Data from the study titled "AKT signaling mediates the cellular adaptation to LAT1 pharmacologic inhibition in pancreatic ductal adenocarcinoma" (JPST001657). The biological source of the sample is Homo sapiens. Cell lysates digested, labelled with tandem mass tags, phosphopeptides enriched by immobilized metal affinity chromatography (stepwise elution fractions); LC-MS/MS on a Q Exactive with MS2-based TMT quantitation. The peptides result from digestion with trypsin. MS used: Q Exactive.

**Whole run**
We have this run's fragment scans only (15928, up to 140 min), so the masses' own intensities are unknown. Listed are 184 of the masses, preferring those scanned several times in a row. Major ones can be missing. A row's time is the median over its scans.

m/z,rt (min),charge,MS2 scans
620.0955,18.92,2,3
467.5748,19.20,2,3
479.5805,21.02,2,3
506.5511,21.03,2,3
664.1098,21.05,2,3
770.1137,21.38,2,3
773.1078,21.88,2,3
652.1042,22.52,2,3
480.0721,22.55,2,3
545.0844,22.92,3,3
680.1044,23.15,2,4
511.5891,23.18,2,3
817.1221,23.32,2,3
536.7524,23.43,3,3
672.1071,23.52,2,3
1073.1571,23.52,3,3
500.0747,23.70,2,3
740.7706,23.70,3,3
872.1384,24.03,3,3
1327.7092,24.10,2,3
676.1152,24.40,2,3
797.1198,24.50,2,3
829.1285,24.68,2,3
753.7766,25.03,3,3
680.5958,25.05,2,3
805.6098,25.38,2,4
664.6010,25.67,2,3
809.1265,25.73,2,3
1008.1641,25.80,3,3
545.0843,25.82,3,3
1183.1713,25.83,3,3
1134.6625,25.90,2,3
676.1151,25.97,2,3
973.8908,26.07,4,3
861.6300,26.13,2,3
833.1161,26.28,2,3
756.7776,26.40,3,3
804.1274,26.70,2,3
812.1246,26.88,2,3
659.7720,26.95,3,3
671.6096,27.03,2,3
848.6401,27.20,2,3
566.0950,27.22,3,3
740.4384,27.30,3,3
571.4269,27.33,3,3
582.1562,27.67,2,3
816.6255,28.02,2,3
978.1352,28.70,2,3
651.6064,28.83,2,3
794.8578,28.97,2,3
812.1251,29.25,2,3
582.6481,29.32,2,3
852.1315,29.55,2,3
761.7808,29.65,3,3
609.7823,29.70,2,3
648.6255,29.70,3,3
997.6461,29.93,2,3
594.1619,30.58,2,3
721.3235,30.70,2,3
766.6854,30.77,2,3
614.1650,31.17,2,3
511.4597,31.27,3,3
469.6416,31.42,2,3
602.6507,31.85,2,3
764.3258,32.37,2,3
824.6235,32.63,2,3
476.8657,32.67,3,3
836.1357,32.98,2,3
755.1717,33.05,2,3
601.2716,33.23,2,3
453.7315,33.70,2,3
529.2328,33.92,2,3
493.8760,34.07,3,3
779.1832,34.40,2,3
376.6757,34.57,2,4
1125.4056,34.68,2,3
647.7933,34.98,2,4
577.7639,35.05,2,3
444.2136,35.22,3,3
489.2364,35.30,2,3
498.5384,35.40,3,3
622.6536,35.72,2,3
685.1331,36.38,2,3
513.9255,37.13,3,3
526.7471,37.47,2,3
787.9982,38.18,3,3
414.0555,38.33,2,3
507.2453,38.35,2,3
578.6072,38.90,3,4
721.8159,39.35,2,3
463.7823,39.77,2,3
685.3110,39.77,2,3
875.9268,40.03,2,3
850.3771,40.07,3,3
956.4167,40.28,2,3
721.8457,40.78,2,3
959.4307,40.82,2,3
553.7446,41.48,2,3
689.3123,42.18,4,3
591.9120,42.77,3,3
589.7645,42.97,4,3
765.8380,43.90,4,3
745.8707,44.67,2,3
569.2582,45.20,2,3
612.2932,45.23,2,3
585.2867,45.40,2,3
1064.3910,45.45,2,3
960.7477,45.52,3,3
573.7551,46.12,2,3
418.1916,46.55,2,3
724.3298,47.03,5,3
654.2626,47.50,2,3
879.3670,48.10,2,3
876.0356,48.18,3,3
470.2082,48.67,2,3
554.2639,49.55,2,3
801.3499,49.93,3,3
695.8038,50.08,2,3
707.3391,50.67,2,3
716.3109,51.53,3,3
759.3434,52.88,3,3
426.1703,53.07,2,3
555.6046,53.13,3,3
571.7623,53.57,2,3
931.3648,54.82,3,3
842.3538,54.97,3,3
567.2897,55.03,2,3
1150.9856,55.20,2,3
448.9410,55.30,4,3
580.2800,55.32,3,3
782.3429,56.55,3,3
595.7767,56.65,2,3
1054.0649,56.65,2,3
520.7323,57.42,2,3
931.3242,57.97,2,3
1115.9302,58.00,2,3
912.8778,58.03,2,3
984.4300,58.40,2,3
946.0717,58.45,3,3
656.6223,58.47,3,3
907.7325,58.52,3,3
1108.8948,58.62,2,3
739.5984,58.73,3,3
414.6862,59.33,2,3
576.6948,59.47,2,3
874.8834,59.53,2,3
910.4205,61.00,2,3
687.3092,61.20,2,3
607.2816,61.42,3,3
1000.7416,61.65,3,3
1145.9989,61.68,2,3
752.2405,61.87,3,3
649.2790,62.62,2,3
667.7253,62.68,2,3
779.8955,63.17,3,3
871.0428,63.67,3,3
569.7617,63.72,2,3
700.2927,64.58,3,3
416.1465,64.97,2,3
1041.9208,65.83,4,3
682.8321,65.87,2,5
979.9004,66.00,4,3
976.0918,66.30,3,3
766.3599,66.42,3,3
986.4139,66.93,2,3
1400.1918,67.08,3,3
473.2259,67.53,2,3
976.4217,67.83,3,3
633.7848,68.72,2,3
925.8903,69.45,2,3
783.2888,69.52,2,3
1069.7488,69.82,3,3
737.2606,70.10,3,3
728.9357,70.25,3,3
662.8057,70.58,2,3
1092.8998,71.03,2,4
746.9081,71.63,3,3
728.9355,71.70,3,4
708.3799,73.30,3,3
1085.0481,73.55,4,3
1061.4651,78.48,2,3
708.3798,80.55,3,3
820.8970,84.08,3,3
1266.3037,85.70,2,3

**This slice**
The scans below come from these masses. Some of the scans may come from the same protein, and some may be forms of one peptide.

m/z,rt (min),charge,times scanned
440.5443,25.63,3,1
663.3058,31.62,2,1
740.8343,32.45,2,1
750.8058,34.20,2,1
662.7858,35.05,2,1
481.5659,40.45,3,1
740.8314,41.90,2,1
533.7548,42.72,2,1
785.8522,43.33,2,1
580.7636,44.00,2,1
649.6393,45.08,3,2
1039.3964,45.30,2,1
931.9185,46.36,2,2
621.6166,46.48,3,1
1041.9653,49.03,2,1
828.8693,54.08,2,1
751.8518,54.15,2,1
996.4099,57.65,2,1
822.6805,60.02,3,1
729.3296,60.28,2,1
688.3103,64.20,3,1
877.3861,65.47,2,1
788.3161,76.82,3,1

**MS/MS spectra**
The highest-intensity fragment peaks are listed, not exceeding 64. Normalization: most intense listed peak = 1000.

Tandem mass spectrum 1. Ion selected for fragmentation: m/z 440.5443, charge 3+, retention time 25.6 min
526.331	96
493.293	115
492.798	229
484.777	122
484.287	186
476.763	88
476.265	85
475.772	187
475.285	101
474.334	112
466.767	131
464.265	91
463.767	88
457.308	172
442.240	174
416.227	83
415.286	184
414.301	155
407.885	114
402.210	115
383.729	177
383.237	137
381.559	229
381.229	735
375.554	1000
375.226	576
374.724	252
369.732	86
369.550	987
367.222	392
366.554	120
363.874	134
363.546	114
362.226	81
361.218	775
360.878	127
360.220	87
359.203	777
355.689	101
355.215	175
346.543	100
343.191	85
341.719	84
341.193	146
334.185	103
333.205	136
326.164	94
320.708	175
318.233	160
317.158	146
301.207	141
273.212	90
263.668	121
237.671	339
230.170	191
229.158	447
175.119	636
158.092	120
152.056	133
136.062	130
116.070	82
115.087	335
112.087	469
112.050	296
First choice: [TMT6plex]-ARS[Phospho]RT[Phospho]PSR (95%) / [TMT6plex]-ARS[Phospho]RTPS[Phospho]R (5%)
Positional isomers that this scan does not fully resolve.
Source protein: Protein SON (SON, P18583)
Identified fragments, taking the likeliest candidate: 175.119 is y1+, 359.203 is y3+, 301.207 is b1+, 457.308 is b2+, 229.158 is b2++, 158.092 is y1-NH3+, 341.193 is y3-H2O+, 442.240 is y4-H3PO4+, 526.331 is b3-H3PO4+, 263.668 is b3-H3PO4++, 341.719 is b4-H3PO4++, 273.212 is a1+, 407.885 is precursor-H3PO4+++, 112.087 is imm R-NH3, 230.170 is cleaved tag

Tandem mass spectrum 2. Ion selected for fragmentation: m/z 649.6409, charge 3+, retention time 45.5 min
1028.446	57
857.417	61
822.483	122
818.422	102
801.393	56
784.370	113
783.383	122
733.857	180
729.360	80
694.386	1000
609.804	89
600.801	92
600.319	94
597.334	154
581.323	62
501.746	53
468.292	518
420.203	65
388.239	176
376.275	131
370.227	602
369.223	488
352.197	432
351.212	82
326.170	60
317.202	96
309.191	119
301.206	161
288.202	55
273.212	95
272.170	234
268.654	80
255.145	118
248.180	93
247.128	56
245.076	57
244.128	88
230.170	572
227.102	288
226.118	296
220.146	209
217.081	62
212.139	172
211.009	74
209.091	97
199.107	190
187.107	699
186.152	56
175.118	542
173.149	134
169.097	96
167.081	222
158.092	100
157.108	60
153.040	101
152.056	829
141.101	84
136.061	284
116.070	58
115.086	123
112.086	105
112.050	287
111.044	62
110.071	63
First choice: [TMT6plex]-SGPEEQPRDTAS[Phospho]PVPA (75%) / [TMT6plex]-SGPEEQPRDT[Phospho]ASPVPA (5%)
Positional isomers that this scan does not fully resolve.
Source protein: Distal membrane-arm assembly complex protein 2 (DMAC2, Q9NW81), if the peptide is right
Identified fragments, taking the likeliest candidate: 187.107 is y2+, 317.202 is b1+, 600.319 is b4+, 729.360 is b5+, 857.417 is b6+, 169.097 is y2-H2O+, 733.857 is b12-H3PO4++, 112.086 is imm R-NH3, 230.170 is cleaved tag

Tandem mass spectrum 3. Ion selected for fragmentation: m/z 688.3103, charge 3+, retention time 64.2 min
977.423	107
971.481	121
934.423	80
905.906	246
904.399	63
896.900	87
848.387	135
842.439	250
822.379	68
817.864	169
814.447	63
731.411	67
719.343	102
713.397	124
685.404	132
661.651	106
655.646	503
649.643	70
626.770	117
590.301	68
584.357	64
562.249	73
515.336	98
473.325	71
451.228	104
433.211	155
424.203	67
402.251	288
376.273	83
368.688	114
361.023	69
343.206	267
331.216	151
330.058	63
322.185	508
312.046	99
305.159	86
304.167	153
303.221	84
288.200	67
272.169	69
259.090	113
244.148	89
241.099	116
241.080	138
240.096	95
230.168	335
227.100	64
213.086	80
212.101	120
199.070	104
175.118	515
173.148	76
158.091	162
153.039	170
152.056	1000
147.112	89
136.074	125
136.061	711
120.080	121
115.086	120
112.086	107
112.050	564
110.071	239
First choice: [TMT6plex]-TALS[Phospho]EEEEEEREFR (99%)
Source protein: Midasin (MDN1, Q9NU22)
Identified fragments: 175.118 is y1+, 322.185 is y2+, 451.228 is y3+, 304.167 is y4++, 368.688 is y5++, 433.211 is y6++, 562.249 is y8++, 626.770 is y9++, 331.216 is b1+, 402.251 is b2+, 515.336 is b3+, 158.091 is y1-NH3+, 305.159 is y2-NH3+, 590.301 is y4-NH3+, 719.343 is y5-NH3+, 848.387 is y6-NH3+, 424.203 is y6-H2O++, 977.423 is y7-NH3+, 817.864 is y13-H3PO4++, 584.357 is b4-H3PO4+, 713.397 is b5-H3PO4+, 842.439 is b6-H3PO4+, 971.481 is b7-H3PO4+, 822.379 is b12-H3PO4++, 303.221 is a1+, 655.646 is precursor-H3PO4+++, 241.080 is EE-H2O internal, 259.090 is EE internal, 112.086 is imm R-NH3, 120.080 is imm F, 230.168 is cleaved tag

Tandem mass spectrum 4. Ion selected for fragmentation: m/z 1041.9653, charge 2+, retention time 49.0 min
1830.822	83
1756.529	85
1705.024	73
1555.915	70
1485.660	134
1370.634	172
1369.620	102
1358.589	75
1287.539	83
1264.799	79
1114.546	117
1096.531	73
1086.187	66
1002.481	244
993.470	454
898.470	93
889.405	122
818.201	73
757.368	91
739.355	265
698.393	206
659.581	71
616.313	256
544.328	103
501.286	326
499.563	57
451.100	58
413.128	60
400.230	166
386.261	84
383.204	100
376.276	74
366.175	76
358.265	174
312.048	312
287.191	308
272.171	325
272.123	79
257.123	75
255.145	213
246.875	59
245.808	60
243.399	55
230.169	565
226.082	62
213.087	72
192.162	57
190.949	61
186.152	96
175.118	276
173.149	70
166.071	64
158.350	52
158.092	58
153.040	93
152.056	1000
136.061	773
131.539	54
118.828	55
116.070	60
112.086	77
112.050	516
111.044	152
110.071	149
First choice: [TMT6plex]-GVDDGTDS[Phospho]EAEAVQQPR (85%) / [TMT6plex]-GVDDGT[Phospho]DSEAEAVQQPR (15%)
Positional isomers that this scan does not fully resolve.
Source protein: Histone-lysine N-methyltransferase 2B (KMT2B, Q9UMN6)
Identified fragments, taking the likeliest candidate: 175.118 is y1+, 272.171 is y2+, 400.230 is y3+, 698.393 is y6+, 898.470 is y8+, 287.191 is b1+, 386.261 is b2+, 501.286 is b3+, 616.313 is b4+, 889.405 is b7+, 158.092 is y1-NH3+, 255.145 is y2-NH3+, 383.204 is y3-NH3+, 1096.531 is y10-H3PO4+, 1369.620 is y13-H3PO4+, 1358.589 is b12-H3PO4+, 358.265 is a2+, 272.123 is AEA internal, 112.086 is imm R-NH3, 230.169 is cleaved tag

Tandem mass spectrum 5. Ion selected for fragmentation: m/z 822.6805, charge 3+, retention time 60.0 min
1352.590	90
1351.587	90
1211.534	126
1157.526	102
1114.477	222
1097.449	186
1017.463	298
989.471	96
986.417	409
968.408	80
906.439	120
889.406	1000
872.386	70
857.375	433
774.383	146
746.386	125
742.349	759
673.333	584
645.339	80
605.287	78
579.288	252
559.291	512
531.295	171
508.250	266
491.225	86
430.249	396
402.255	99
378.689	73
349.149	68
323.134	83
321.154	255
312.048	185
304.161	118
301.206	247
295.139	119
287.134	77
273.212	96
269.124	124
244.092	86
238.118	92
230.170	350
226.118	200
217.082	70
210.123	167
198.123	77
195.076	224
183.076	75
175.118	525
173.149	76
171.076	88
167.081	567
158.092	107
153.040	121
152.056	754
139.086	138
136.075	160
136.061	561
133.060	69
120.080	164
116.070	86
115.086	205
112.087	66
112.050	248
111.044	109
First choice: [TMT6plex]-AEENTDQAS[Phospho]PQEDYAGFER (99%)
Source protein: Midasin (MDN1, Q9NU22)
Identified fragments: 175.118 is y1+, 304.161 is y2+, 226.118 is y3++, 508.250 is y4+, 579.288 is y5+, 742.349 is y6+, 857.375 is y7+, 986.417 is y8+, 1114.477 is y9+, 1211.534 is y10+, 301.206 is b1+, 430.249 is b2+, 559.291 is b3+, 673.333 is b4+, 774.383 is b5+, 889.406 is b6+, 1017.463 is b7+, 158.092 is y1-NH3+, 287.134 is y2-NH3+, 491.225 is y4-NH3+, 968.408 is y8-H2O+, 1097.449 is y9-NH3+, 1351.587 is y12-H3PO4+, 872.386 is b6-NH3+, 1157.526 is b9-H3PO4+, 273.212 is a1+, 402.255 is a2+, 531.295 is a3+, 645.339 is a4+, 746.386 is a5+, 989.471 is a7+, 217.082 is TD internal, 244.092 is EN internal, 112.087 is imm R-NH3, 120.080 is imm F, 136.075 is imm Y, 230.170 is cleaved tag, 1352.590 is y12-H3PO4+ iso1

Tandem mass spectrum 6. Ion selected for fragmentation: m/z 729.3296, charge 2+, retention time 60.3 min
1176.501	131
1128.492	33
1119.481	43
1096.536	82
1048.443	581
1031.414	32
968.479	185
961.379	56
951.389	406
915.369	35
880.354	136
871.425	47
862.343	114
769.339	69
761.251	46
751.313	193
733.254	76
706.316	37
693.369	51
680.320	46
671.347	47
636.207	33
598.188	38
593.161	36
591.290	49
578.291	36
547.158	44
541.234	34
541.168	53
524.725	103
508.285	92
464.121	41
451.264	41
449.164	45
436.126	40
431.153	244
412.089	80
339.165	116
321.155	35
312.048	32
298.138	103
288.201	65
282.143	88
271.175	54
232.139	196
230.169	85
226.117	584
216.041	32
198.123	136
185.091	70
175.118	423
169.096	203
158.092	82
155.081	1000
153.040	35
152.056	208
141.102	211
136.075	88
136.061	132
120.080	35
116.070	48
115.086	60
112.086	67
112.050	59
First choice: [Acetyl]-AAPGAPAEY[Phospho]GYIR (99%)
Source protein: Plakophilin-2 (PKP2, Q99959)
Identified fragments: 175.118 is y1+, 288.201 is y2+, 451.264 is y3+, 508.285 is y4+, 751.313 is y5+, 880.354 is y6+, 951.389 is y7+, 1048.443 is y8+, 524.725 is y8++, 1119.481 is y9+, 1176.501 is y10+, 185.091 is b2+, 282.143 is b3+, 339.165 is b4+, 578.291 is b7+, 158.092 is y1-NH3+, 271.175 is y2-NH3+, 862.343 is y6-H2O+, 1031.414 is y8-NH3+, 321.155 is b4-H2O+, 226.117 is APG internal, 298.138 is PAE internal, 464.121 is Y[Phospho]GY internal, 541.168 is PAEY[Phospho] internal, 593.161 is EY[Phospho]GY internal, 598.188 is PAEY[Phospho]G internal, 761.251 is PAEY[Phospho]GY internal, 112.086 is imm R-NH3, 136.075 is imm Y, 216.041 is imm Y(ph)

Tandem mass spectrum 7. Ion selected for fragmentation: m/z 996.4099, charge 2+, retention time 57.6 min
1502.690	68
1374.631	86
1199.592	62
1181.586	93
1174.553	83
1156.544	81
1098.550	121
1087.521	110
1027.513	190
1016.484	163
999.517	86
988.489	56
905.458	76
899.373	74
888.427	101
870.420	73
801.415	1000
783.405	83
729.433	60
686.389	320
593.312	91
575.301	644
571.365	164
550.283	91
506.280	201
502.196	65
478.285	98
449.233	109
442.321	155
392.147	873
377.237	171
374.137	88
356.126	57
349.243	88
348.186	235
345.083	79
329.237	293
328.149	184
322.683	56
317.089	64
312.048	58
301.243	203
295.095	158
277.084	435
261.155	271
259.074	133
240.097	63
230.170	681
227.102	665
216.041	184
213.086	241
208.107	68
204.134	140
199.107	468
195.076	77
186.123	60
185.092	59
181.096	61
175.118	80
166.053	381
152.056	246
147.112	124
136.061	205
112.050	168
First choice: [TMT6plex]-FES[Phospho]PESQASAEQPEM[Oxidation] (90%) / [TMT6plex]-FESPES[Phospho]QASAEQPEM[Oxidation] (10%)
Positional isomers that this scan does not fully resolve.
Source protein: Vacuolar protein sorting-associated protein 26A (VPS26A, O75436)
Identified fragments, taking the likeliest candidate: 166.053 is y1+, 295.095 is y2+, 392.147 is y3+, 377.237 is b1+, 506.280 is b2+, 899.373 is b5+, 277.084 is y2-H2O+, 328.149 is y3-CH4SO+, 374.137 is y3-H2O+, 502.196 is y4-H2O+, 575.301 is b3-H3PO4+, 888.427 is b6-H3PO4+, 1016.484 is b7-H3PO4+, 1087.521 is b8-H3PO4+, 1174.553 is b9-H3PO4+, 1374.631 is b11-H3PO4+, 1502.690 is b12-H3PO4+, 349.243 is a1+, 478.285 is a2+, 230.170 is cleaved tag

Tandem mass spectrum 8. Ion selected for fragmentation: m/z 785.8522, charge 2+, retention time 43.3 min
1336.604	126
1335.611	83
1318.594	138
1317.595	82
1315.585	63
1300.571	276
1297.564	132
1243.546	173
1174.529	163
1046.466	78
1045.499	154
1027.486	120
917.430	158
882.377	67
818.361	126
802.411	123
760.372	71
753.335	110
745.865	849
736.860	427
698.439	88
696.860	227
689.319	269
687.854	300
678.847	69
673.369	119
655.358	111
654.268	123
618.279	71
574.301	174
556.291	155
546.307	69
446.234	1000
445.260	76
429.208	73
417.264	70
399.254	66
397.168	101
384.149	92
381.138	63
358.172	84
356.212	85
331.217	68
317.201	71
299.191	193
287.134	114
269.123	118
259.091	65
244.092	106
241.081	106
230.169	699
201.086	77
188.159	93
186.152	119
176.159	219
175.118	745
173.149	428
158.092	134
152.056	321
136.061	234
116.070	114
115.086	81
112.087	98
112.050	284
First choice: [TMT6plex]-S[Phospho]GAEVEAGDAAER (99%)
Source protein: Isoform 2 of Ribonucleoprotein PTB-binding 1 (RAVER1, Q8IY67-2) (or a close relative)
Identified fragments: 175.118 is y1+, 446.234 is y4+, 618.279 is y6+, 689.319 is y7+, 818.361 is y8+, 917.430 is y9+, 1046.466 is y10+, 1174.529 is y12+, 397.168 is b1+, 654.268 is b4+, 753.335 is b5+, 882.377 is b6+, 158.092 is y1-NH3+, 287.134 is y2-NH3+, 358.172 is y3-NH3+, 429.208 is y4-NH3+, 356.212 is b2-H3PO4+, 556.291 is b4-H3PO4+, 655.358 is b5-H3PO4+, 1027.486 is b9-H3PO4+, 736.860 is precursor-H3PO4++, 244.092 is AGD internal, 112.087 is imm R-NH3, 230.169 is cleaved tag

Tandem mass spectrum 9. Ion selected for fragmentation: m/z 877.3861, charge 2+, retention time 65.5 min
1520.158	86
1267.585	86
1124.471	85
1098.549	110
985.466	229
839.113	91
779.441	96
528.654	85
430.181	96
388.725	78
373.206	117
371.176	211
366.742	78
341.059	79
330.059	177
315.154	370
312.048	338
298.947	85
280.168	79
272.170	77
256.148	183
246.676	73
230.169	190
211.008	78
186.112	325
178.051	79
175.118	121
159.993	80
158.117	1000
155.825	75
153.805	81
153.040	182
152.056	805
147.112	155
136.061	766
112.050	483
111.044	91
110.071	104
First choice: none found

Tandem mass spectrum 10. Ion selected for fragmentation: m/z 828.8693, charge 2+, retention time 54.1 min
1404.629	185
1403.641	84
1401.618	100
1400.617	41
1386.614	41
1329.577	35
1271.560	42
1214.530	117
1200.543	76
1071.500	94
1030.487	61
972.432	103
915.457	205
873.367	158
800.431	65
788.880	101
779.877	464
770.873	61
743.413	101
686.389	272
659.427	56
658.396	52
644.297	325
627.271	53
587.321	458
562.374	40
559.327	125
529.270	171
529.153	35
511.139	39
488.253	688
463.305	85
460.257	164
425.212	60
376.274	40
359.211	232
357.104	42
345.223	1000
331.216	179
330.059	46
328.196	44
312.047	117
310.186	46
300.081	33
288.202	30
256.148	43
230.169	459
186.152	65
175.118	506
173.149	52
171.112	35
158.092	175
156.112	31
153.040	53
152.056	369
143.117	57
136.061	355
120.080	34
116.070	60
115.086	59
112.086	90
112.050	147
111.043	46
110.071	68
First choice: [TMT6plex]-EEVVGGDDS[Phospho]DGLR (99%)
Source protein: Transcriptional repressor protein YY1 (YY1, P25490)
Identified fragments: 175.118 is y1+, 288.202 is y2+, 345.223 is y3+, 359.211 is b1+, 488.253 is b2+, 587.321 is b3+, 686.389 is b4+, 743.413 is b5+, 800.431 is b6+, 915.457 is b7+, 1030.487 is b8+, 158.092 is y1-NH3+, 328.196 is y3-NH3+, 529.270 is y5-H3PO4+, 644.297 is y6-H3PO4+, 873.367 is y9-H3PO4+, 972.432 is y10-H3PO4+, 1071.500 is y11-H3PO4+, 1200.543 is y12-H3PO4+, 1214.530 is b10-H3PO4+, 1271.560 is b11-H3PO4+, 331.216 is a1+, 559.327 is a3+, 658.396 is a4+, 779.877 is precursor-H3PO4++, 143.117 is GL-CO internal, 171.112 is GL internal, 112.086 is imm R-NH3, 230.169 is cleaved tag

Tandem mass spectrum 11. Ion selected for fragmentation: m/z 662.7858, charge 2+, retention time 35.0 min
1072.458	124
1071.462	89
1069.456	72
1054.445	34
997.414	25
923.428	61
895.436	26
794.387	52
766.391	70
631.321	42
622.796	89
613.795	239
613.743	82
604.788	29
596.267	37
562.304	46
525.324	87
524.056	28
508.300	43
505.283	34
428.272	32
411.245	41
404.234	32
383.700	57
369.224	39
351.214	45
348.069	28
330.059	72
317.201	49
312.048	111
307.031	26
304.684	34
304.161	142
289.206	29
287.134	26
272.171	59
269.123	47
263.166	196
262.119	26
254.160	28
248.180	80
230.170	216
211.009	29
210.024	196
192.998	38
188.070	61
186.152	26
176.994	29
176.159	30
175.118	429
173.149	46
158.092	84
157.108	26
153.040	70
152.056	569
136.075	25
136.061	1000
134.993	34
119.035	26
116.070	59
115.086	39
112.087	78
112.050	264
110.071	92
First choice: [TMT6plex]-SSTGS[Phospho]YEER (98%)
Source protein: Fasciculation and elongation protein zeta-2 (FEZ2, Q9UHY8)
Identified fragments: 175.118 is y1+, 304.161 is y2+, 596.267 is y4+, 317.201 is b1+, 404.234 is b2+, 505.283 is b3+, 562.304 is b4+, 157.108 is y1-H2O+, 158.092 is y1-NH3+, 287.134 is y2-NH3+, 631.321 is b5-H3PO4+, 794.387 is b6-H3PO4+, 923.428 is b7-H3PO4+, 289.206 is a1+, 613.795 is precursor-H3PO4++, 112.087 is imm R-NH3, 136.075 is imm Y, 230.170 is cleaved tag

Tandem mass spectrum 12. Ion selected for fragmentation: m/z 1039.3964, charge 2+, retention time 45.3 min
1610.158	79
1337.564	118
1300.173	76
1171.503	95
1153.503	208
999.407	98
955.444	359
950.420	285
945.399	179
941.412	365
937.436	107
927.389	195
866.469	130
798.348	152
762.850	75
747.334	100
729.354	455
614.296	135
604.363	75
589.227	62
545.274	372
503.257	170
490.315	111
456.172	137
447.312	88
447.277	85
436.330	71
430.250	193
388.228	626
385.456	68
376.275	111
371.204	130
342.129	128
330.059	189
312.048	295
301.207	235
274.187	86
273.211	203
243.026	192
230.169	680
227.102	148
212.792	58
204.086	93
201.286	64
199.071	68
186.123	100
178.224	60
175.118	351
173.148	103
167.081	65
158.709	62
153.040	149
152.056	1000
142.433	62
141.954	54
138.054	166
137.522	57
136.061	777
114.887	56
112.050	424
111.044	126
First choice: [TMT6plex]-AEDS[Phospho]DS[Phospho]EPEPEDNVR (99%)
Source protein: 5'-3' exoribonuclease 2 (XRN2, Q9H0D6)
Identified fragments: 175.118 is y1+, 274.187 is y2+, 388.228 is y3+, 503.257 is y4+, 729.354 is y6+, 955.444 is y8+, 301.207 is b1+, 430.250 is b2+, 545.274 is b3+, 371.204 is y3-NH3+, 937.436 is y8-H2O+, 1153.503 is y10-H3PO4+, 614.296 is b4-H3PO4+, 273.211 is a1+, 342.129 is PED internal, 456.172 is PEDN internal, 230.169 is cleaved tag

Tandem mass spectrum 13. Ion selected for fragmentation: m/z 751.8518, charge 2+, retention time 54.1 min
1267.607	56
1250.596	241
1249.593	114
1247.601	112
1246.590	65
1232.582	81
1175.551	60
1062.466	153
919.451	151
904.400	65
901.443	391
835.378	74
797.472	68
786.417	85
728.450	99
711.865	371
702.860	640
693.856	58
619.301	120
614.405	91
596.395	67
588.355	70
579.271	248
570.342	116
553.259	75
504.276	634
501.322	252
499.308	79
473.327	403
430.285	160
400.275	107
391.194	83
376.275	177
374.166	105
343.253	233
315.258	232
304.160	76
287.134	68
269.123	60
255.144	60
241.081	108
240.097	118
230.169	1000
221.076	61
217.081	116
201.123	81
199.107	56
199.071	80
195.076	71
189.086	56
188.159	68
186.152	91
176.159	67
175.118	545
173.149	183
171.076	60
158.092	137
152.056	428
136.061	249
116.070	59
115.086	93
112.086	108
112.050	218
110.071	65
First choice: [TMT6plex]-LSAS[Phospho]SEDISER (75%) / [TMT6plex]-LSASS[Phospho]EDISER (25%)
Positional isomers that this scan does not fully resolve.
Source protein: Mitogen-activated protein kinase kinase kinase 1 (MAP3K1, Q13233)
Identified fragments, taking the likeliest candidate: 175.118 is y1+, 304.160 is y2+, 391.194 is y3+, 504.276 is y4+, 619.301 is y5+, 835.378 is y7+, 343.253 is b1+, 430.285 is b2+, 501.322 is b3+, 158.092 is y1-NH3+, 287.134 is y2-NH3+, 374.166 is y3-NH3+, 904.400 is y8-H3PO4+, 1062.466 is y10-H3PO4+, 570.342 is b4-H3PO4+, 786.417 is b6-H3PO4+, 901.443 is b7-H3PO4+, 315.258 is a1+, 473.327 is a3+, 702.860 is precursor-H3PO4++, 189.086 is SE-CO internal, 199.071 is SE-H2O internal, 201.123 is IS internal, 217.081 is SE internal, 112.086 is imm R-NH3, 230.169 is cleaved tag

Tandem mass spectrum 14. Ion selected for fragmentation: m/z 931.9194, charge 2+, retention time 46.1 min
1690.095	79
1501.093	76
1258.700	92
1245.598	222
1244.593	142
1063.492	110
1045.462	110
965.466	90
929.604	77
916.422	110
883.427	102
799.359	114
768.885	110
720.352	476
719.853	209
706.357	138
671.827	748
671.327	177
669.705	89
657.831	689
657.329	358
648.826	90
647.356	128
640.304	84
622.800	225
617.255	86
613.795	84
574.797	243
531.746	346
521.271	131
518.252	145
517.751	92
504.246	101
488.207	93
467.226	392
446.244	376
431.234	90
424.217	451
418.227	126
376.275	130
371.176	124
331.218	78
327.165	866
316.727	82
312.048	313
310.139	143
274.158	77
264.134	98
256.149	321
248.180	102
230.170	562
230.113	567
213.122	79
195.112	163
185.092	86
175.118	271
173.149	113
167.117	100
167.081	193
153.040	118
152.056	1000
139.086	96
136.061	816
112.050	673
First choice: [TMT6plex]-TDSREDEIS[Phospho]PPPPN (99%)
Source protein: cAMP-dependent protein kinase type I-alpha regulatory subunit (PRKAR1A, P10644)
Identified fragments: 230.113 is y2+, 327.165 is y3+, 424.217 is y4+, 521.271 is y5+, 331.218 is b1+, 446.244 is b2+, 531.746 is b7++, 310.139 is y3-NH3+, 504.246 is y5-NH3+, 916.422 is b6-NH3+, 1045.462 is b7-NH3+, 1244.593 is b9-H3PO4+, 622.800 is b9-H3PO4++, 671.327 is b10-H3PO4++, 719.853 is b11-H3PO4++, 488.207 is DSRE internal, 230.170 is cleaved tag

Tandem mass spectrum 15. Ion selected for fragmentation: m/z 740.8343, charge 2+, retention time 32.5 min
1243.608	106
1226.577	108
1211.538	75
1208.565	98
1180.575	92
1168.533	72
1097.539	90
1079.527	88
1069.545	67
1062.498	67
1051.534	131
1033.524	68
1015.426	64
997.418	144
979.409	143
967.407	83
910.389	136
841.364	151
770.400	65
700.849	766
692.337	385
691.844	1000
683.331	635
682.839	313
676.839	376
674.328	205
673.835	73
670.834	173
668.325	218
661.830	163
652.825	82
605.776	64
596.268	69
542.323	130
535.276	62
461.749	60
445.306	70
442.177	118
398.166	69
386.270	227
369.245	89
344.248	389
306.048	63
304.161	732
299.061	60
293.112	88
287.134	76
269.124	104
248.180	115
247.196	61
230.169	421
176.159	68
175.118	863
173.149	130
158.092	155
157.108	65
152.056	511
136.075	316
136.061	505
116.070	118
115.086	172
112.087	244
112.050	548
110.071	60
Compared with scan 11, this peptide measures about 156.10 Da heavier. The peaks in common include that scan's y1+, y2+ and y4+.
First choice: [TMT6plex]-RSS[Phospho]TGSYEER (90%) / [TMT6plex]-RS[Phospho]STGSYEER (5%)
Positional isomers that this scan does not fully resolve.
Source protein: Fasciculation and elongation protein zeta-2 (FEZ2, Q9UHY8)
Identified fragments, taking the likeliest candidate: 175.118 is y1+, 304.161 is y2+, 596.268 is y4+, 841.364 is y7+, 386.270 is b1+, 157.108 is y1-H2O+, 158.092 is y1-NH3+, 287.134 is y2-NH3+, 910.389 is y8-H3PO4+, 997.418 is y9-H3PO4+, 542.323 is b3-H3PO4+, 1079.527 is b8-H3PO4+, 1208.565 is b9-H3PO4+, 445.306 is a2+, 691.844 is precursor-H3PO4++, 112.087 is imm R-NH3, 136.075 is imm Y, 230.169 is cleaved tag

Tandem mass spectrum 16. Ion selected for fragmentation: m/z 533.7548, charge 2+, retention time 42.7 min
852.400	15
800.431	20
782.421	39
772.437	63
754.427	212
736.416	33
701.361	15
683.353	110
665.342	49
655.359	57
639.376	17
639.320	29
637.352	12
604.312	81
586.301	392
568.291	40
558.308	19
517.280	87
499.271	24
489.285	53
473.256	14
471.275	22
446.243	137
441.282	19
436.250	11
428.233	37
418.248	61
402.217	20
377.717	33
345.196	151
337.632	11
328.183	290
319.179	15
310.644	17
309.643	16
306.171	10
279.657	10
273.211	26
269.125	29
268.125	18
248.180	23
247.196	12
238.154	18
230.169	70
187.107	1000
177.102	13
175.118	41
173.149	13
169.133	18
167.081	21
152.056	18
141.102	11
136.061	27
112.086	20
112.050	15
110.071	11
First choice: [TMT6plex]-DTAS[Phospho]PVPA (99%)
Source protein: Distal membrane-arm assembly complex protein 2 (DMAC2, Q9NW81)
Identified fragments: 187.107 is y2+, 345.196 is b1+, 446.243 is b2+, 517.280 is b3+, 428.233 is b2-H2O+, 499.271 is b3-H2O+, 586.301 is b4-H3PO4+, 683.353 is b5-H3PO4+, 782.421 is b6-H3PO4+, 418.248 is a2+, 489.285 is a3+, 230.169 is cleaved tag

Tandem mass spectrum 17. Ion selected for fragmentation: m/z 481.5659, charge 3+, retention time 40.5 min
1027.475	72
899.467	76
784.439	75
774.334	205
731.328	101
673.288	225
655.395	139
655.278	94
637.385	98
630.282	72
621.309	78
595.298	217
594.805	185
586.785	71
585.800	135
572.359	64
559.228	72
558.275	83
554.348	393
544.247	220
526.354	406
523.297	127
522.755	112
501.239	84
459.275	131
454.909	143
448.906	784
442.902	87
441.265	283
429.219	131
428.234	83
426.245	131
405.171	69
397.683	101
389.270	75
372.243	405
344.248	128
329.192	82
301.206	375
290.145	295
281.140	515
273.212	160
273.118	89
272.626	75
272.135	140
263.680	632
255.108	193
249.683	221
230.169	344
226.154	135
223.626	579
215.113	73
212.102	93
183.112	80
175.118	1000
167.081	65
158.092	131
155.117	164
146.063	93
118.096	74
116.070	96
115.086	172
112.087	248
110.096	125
First choice: [TMT6plex]-AASLT[Phospho]EDRDR (65%) / [TMT6plex]-AAS[Phospho]LTEDRDR (35%)
Positional isomers that this scan does not fully resolve.
Source protein: Eukaryotic translation initiation factor 4 gamma 1 (EIF4G1, Q04637)
Identified fragments, taking the likeliest candidate: 175.118 is y1+, 290.145 is y2+, 223.626 is y3++, 281.140 is y4++, 301.206 is b1+, 372.243 is b2+, 459.275 is b3+, 572.359 is b4+, 158.092 is y1-NH3+, 272.135 is y2-H2O+, 273.118 is y2-NH3+, 428.234 is y3-H2O+, 429.219 is y3-NH3+, 215.113 is y3-NH3++, 544.247 is y4-NH3+, 272.626 is y4-NH3++, 673.288 is y5-NH3+, 522.755 is y9-H3PO4++, 441.265 is b3-H2O+, 554.348 is b4-H2O+, 655.395 is b5-H3PO4+, 784.439 is b6-H3PO4+, 899.467 is b7-H3PO4+, 585.800 is b9-H3PO4++, 273.212 is a1+, 344.248 is a2+, 448.906 is precursor-H3PO4+++, 112.087 is imm R-NH3, 230.169 is cleaved tag

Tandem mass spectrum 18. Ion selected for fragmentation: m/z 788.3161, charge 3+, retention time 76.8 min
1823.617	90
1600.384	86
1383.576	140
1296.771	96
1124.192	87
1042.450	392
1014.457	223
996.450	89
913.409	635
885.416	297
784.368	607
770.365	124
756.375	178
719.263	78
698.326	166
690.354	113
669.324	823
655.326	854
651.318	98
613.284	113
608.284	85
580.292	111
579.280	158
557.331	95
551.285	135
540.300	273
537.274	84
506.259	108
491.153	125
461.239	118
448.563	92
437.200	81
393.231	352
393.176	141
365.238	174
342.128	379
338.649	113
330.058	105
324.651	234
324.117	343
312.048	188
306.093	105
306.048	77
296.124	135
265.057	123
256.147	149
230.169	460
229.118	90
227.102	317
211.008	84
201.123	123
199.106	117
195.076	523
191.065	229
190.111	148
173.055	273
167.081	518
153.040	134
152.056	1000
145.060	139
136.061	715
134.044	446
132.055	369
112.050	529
First choice: [TMT6plex]-YFDEEEPEDAPS[Phospho]PELDGD (99%)
Source protein: Coiled-coil domain-containing protein 97 (CCDC97, Q96F63)
Identified fragments: 134.044 is y1+, 191.065 is y2+, 306.093 is y3+, 1823.617 is y16+, 393.231 is b1+, 540.300 is b2+, 655.326 is b3+, 784.368 is b4+, 913.409 is b5+, 1042.450 is b6+, 1383.576 is b9+, 173.055 is y2-H2O+, 365.238 is a1+, 756.375 is a4+, 885.416 is a5+, 1014.457 is a6+, 324.117 is PED-H2O internal, 342.128 is PED internal, 491.153 is PS[Phospho]PE internal, 719.263 is PS[Phospho]PELD internal, 230.169 is cleaved tag

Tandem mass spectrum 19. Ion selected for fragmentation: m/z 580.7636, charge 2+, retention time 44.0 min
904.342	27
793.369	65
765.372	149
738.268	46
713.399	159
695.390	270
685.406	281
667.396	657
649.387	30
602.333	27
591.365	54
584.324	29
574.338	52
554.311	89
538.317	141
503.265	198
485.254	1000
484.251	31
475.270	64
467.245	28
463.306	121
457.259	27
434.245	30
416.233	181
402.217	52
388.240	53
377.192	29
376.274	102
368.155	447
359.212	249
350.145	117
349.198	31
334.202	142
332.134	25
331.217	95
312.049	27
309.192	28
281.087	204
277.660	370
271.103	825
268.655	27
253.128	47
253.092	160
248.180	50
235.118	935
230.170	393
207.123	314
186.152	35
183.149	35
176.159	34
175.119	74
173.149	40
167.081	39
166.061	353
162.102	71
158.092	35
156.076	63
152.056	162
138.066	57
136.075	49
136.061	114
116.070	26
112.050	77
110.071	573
First choice: [TMT6plex]-EGS[Phospho]PIPHD (99%)
Source protein: Forkhead box protein K1 (FOXK1, P85037)
Identified fragments: 271.103 is y2+, 368.155 is y3+, 359.212 is b1+, 416.233 is b2+, 793.369 is b5+, 253.092 is y2-H2O+, 350.145 is y3-H2O+, 485.254 is b3-H3PO4+, 695.390 is b5-H3PO4+, 331.217 is a1+, 388.240 is a2+, 765.372 is a5+, 110.071 is imm H, 230.170 is cleaved tag

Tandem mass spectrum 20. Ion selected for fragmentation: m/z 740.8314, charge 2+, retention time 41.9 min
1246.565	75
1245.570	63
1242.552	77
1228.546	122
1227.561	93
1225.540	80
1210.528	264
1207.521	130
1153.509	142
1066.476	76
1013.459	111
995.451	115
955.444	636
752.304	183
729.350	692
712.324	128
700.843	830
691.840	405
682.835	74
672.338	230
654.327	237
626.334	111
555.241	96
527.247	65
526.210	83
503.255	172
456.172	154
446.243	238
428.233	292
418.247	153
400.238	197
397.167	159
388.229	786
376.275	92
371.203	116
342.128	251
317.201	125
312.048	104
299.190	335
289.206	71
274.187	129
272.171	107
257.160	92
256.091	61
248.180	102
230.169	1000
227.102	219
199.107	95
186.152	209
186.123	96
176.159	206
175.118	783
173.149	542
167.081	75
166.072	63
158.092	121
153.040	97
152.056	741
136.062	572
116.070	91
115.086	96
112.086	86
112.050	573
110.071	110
Against scan 12, the neutral mass is about 597.13 Da lighter. Recurring here: that scan's y1+, y2+, y3+, y4+, y6+ and y8+.
First choice: [TMT6plex]-S[Phospho]EPEPEDNVR (99%)
Source protein: 5'-3' exoribonuclease 2 (XRN2, Q9H0D6)
Identified fragments: 175.118 is y1+, 274.187 is y2+, 388.229 is y3+, 503.255 is y4+, 729.350 is y6+, 955.444 is y8+, 397.167 is b1+, 526.210 is b2+, 752.304 is b4+, 158.092 is y1-NH3+, 257.160 is y2-NH3+, 371.203 is y3-NH3+, 712.324 is y6-NH3+, 1066.476 is y9-H2O+, 428.233 is b2-H3PO4+, 654.327 is b4-H3PO4+, 995.451 is b7-H3PO4+, 691.840 is precursor-H3PO4++, 342.128 is PED internal, 456.172 is PEDN internal, 555.241 is PEDNV internal, 112.086 is imm R-NH3, 230.169 is cleaved tag

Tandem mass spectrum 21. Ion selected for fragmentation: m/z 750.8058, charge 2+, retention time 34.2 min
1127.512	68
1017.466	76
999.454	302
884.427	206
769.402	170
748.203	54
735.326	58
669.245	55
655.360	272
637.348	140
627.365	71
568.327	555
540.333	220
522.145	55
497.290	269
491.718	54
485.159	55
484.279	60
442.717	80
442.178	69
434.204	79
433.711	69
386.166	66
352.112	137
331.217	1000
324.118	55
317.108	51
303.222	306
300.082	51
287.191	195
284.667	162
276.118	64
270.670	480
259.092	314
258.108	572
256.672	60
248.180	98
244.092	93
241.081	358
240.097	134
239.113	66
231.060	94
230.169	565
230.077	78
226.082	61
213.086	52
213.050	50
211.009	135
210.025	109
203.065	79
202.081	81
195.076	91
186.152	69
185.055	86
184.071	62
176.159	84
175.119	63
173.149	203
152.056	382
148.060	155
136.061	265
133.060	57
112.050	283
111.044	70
First choice: [TMT6plex]-TPS[Phospho]ASNDDQQE (95%)
Source protein: Small glutamine-rich tetratricopeptide repeat-containing protein alpha (SGTA, O43765)
Identified fragments: 148.060 is y1+, 276.118 is y2+, 331.217 is b1+, 258.108 is y2-H2O+, 259.092 is y2-NH3+, 386.166 is y3-H2O+, 497.290 is b3-H3PO4+, 568.327 is b4-H3PO4+, 655.360 is b5-H3PO4+, 735.326 is b5-H2O+, 769.402 is b6-H3PO4+, 884.427 is b7-H3PO4+, 999.454 is b8-H3PO4+, 1127.512 is b9-H3PO4+, 303.222 is a1+, 184.071 is SN-H2O internal, 202.081 is SN internal, 203.065 is DD-CO internal, 230.077 is ND internal, 231.060 is DD internal, 244.092 is DQ internal, 317.108 is SND internal, 230.169 is cleaved tag

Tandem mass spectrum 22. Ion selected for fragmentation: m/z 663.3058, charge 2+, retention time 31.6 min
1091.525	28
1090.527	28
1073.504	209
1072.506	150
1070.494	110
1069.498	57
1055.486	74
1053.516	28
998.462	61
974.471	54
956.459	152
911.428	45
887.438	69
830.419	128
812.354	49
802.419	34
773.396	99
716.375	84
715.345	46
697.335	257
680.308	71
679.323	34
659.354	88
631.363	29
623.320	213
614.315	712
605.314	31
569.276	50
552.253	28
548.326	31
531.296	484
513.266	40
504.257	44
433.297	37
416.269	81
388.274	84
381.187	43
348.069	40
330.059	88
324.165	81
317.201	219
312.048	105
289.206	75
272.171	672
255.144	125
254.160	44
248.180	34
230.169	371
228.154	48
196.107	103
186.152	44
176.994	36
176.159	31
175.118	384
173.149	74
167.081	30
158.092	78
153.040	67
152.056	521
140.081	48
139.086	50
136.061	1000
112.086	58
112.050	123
First choice: [TMT6plex]-SVDQGGGGS[Phospho]PR (99%)
Source protein: Ubiquitin carboxyl-terminal hydrolase 24 (USP24, Q9UPU5)
Identified fragments: 175.118 is y1+, 272.171 is y2+, 317.201 is b1+, 416.269 is b2+, 531.296 is b3+, 659.354 is b4+, 716.375 is b5+, 773.396 is b6+, 830.419 is b7+, 887.438 is b8+, 158.092 is y1-NH3+, 254.160 is y2-H2O+, 255.144 is y2-NH3+, 569.276 is y7-H3PO4+, 697.335 is y8-H3PO4+, 812.354 is y9-H3PO4+, 911.428 is y10-H3PO4+, 956.459 is b9-H3PO4+, 1053.516 is b10-H3PO4+, 289.206 is a1+, 388.274 is a2+, 631.363 is a4+, 802.419 is a7+, 614.315 is precursor-H3PO4++, 112.086 is imm R-NH3, 230.169 is cleaved tag

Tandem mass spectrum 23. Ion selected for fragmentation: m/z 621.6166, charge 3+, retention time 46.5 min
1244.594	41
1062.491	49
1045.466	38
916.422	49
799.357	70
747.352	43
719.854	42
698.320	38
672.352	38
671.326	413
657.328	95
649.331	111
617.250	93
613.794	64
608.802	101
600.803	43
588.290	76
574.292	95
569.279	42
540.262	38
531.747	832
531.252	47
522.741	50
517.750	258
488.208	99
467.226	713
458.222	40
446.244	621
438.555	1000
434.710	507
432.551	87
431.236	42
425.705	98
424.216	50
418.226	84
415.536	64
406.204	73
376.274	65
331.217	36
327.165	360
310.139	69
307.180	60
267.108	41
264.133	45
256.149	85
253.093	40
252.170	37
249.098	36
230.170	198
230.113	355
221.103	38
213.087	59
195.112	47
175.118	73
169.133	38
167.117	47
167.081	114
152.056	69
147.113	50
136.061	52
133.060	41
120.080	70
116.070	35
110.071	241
The same neutral mass as scan 14, at another charge and at about the same time. The peaks in common include that scan's b1+, b2+, b7++, y2+, y3+ and y4+.
First choice: [TMT6plex]-TDSREDEIS[Phospho]PPPPN (99%)
Source protein: cAMP-dependent protein kinase type I-alpha regulatory subunit (PRKAR1A, P10644)
Identified fragments: 133.060 is y1+, 230.113 is y2+, 327.165 is y3+, 424.216 is y4+, 331.217 is b1+, 446.244 is b2+, 467.226 is b6++, 1062.491 is b7+, 531.747 is b7++, 588.290 is b8++, 213.087 is y2-NH3+, 310.139 is y3-NH3+, 406.204 is y4-H2O+, 672.352 is b4-NH3+, 916.422 is b6-NH3+, 458.222 is b6-H2O++, 1045.466 is b7-NH3+, 522.741 is b7-H2O++, 1244.594 is b9-H3PO4+, 671.326 is b10-H3PO4++, 719.854 is b11-H3PO4++, 167.117 is PP-CO internal, 195.112 is PP internal, 488.208 is DSRE internal, 230.170 is cleaved tag

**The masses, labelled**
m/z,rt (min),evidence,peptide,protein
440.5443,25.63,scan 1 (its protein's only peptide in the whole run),[TMT6plex]-ARS[Phospho]RT[Phospho]PSR (site uncertain),SON (rests on one peptide)
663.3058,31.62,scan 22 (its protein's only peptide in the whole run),[TMT6plex]-SVDQGGGGS[Phospho]PR,USP24 (rests on one peptide)
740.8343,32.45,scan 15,[TMT6plex]-RSS[Phospho]TGSYEER (site uncertain),FEZ2
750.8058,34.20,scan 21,[TMT6plex]-TPS[Phospho]ASNDDQQE,SGTA
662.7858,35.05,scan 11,[TMT6plex]-SSTGS[Phospho]YEER,FEZ2
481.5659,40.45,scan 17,[TMT6plex]-AASLT[Phospho]EDRDR (site uncertain),EIF4G1
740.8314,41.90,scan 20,[TMT6plex]-S[Phospho]EPEPEDNVR,XRN2
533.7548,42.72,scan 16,[TMT6plex]-DTAS[Phospho]PVPA,DMAC2
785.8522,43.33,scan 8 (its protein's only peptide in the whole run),[TMT6plex]-S[Phospho]GAEVEAGDAAER,RAVER1 (or a close relative) (rests on one peptide)
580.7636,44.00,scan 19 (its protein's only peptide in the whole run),[TMT6plex]-EGS[Phospho]PIPHD,FOXK1 (rests on one peptide)
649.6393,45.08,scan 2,[TMT6plex]-SGPEEQPRDTAS[Phospho]PVPA (uncertain),"DMAC2, if the peptide is right"
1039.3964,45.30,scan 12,[TMT6plex]-AEDS[Phospho]DS[Phospho]EPEPEDNVR,XRN2
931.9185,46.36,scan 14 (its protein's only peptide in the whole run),[TMT6plex]-TDSREDEIS[Phospho]PPPPN,PRKAR1A (rests on one peptide)
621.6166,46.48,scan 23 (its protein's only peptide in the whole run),[TMT6plex]-TDSREDEIS[Phospho]PPPPN,PRKAR1A (rests on one peptide)
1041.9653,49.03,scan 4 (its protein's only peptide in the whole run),[TMT6plex]-GVDDGTDS[Phospho]EAEAVQQPR (site uncertain),KMT2B (rests on one peptide)
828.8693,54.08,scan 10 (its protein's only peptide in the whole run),[TMT6plex]-EEVVGGDDS[Phospho]DGLR,YY1 (rests on one peptide)
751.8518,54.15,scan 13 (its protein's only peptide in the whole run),[TMT6plex]-LSAS[Phospho]SEDISER (site uncertain),MAP3K1 (rests on one peptide)
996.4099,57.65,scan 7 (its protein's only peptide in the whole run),[TMT6plex]-FES[Phospho]PESQASAEQPEM[Oxidation] (site uncertain),VPS26A (rests on one peptide)
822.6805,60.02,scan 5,[TMT6plex]-AEENTDQAS[Phospho]PQEDYAGFER,MDN1
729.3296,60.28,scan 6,[Acetyl]-AAPGAPAEY[Phospho]GYIR,PKP2
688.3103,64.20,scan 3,[TMT6plex]-TALS[Phospho]EEEEEEREFR,MDN1
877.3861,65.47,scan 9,not assigned,-
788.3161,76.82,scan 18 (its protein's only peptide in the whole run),[TMT6plex]-YFDEEEPEDAPS[Phospho]PELDGD,CCDC97 (rests on one peptide)

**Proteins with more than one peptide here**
- Scans 3 and 5: 2 peptides of Midasin (MDN1, Q9NU22). These scans cover residues 3562-3575 and 4530-4548 of its 5596 residues.
- Scans 11 and 15: 2 peptides of Fasciculation and elongation protein zeta-2 (FEZ2, Q9UHY8). These scans cover residues 203-212 of its 353 residues.
- Scans 12 and 20: 2 peptides of 5'-3' exoribonuclease 2 (XRN2, Q9H0D6). These scans cover residues 496-510 of its 950 residues.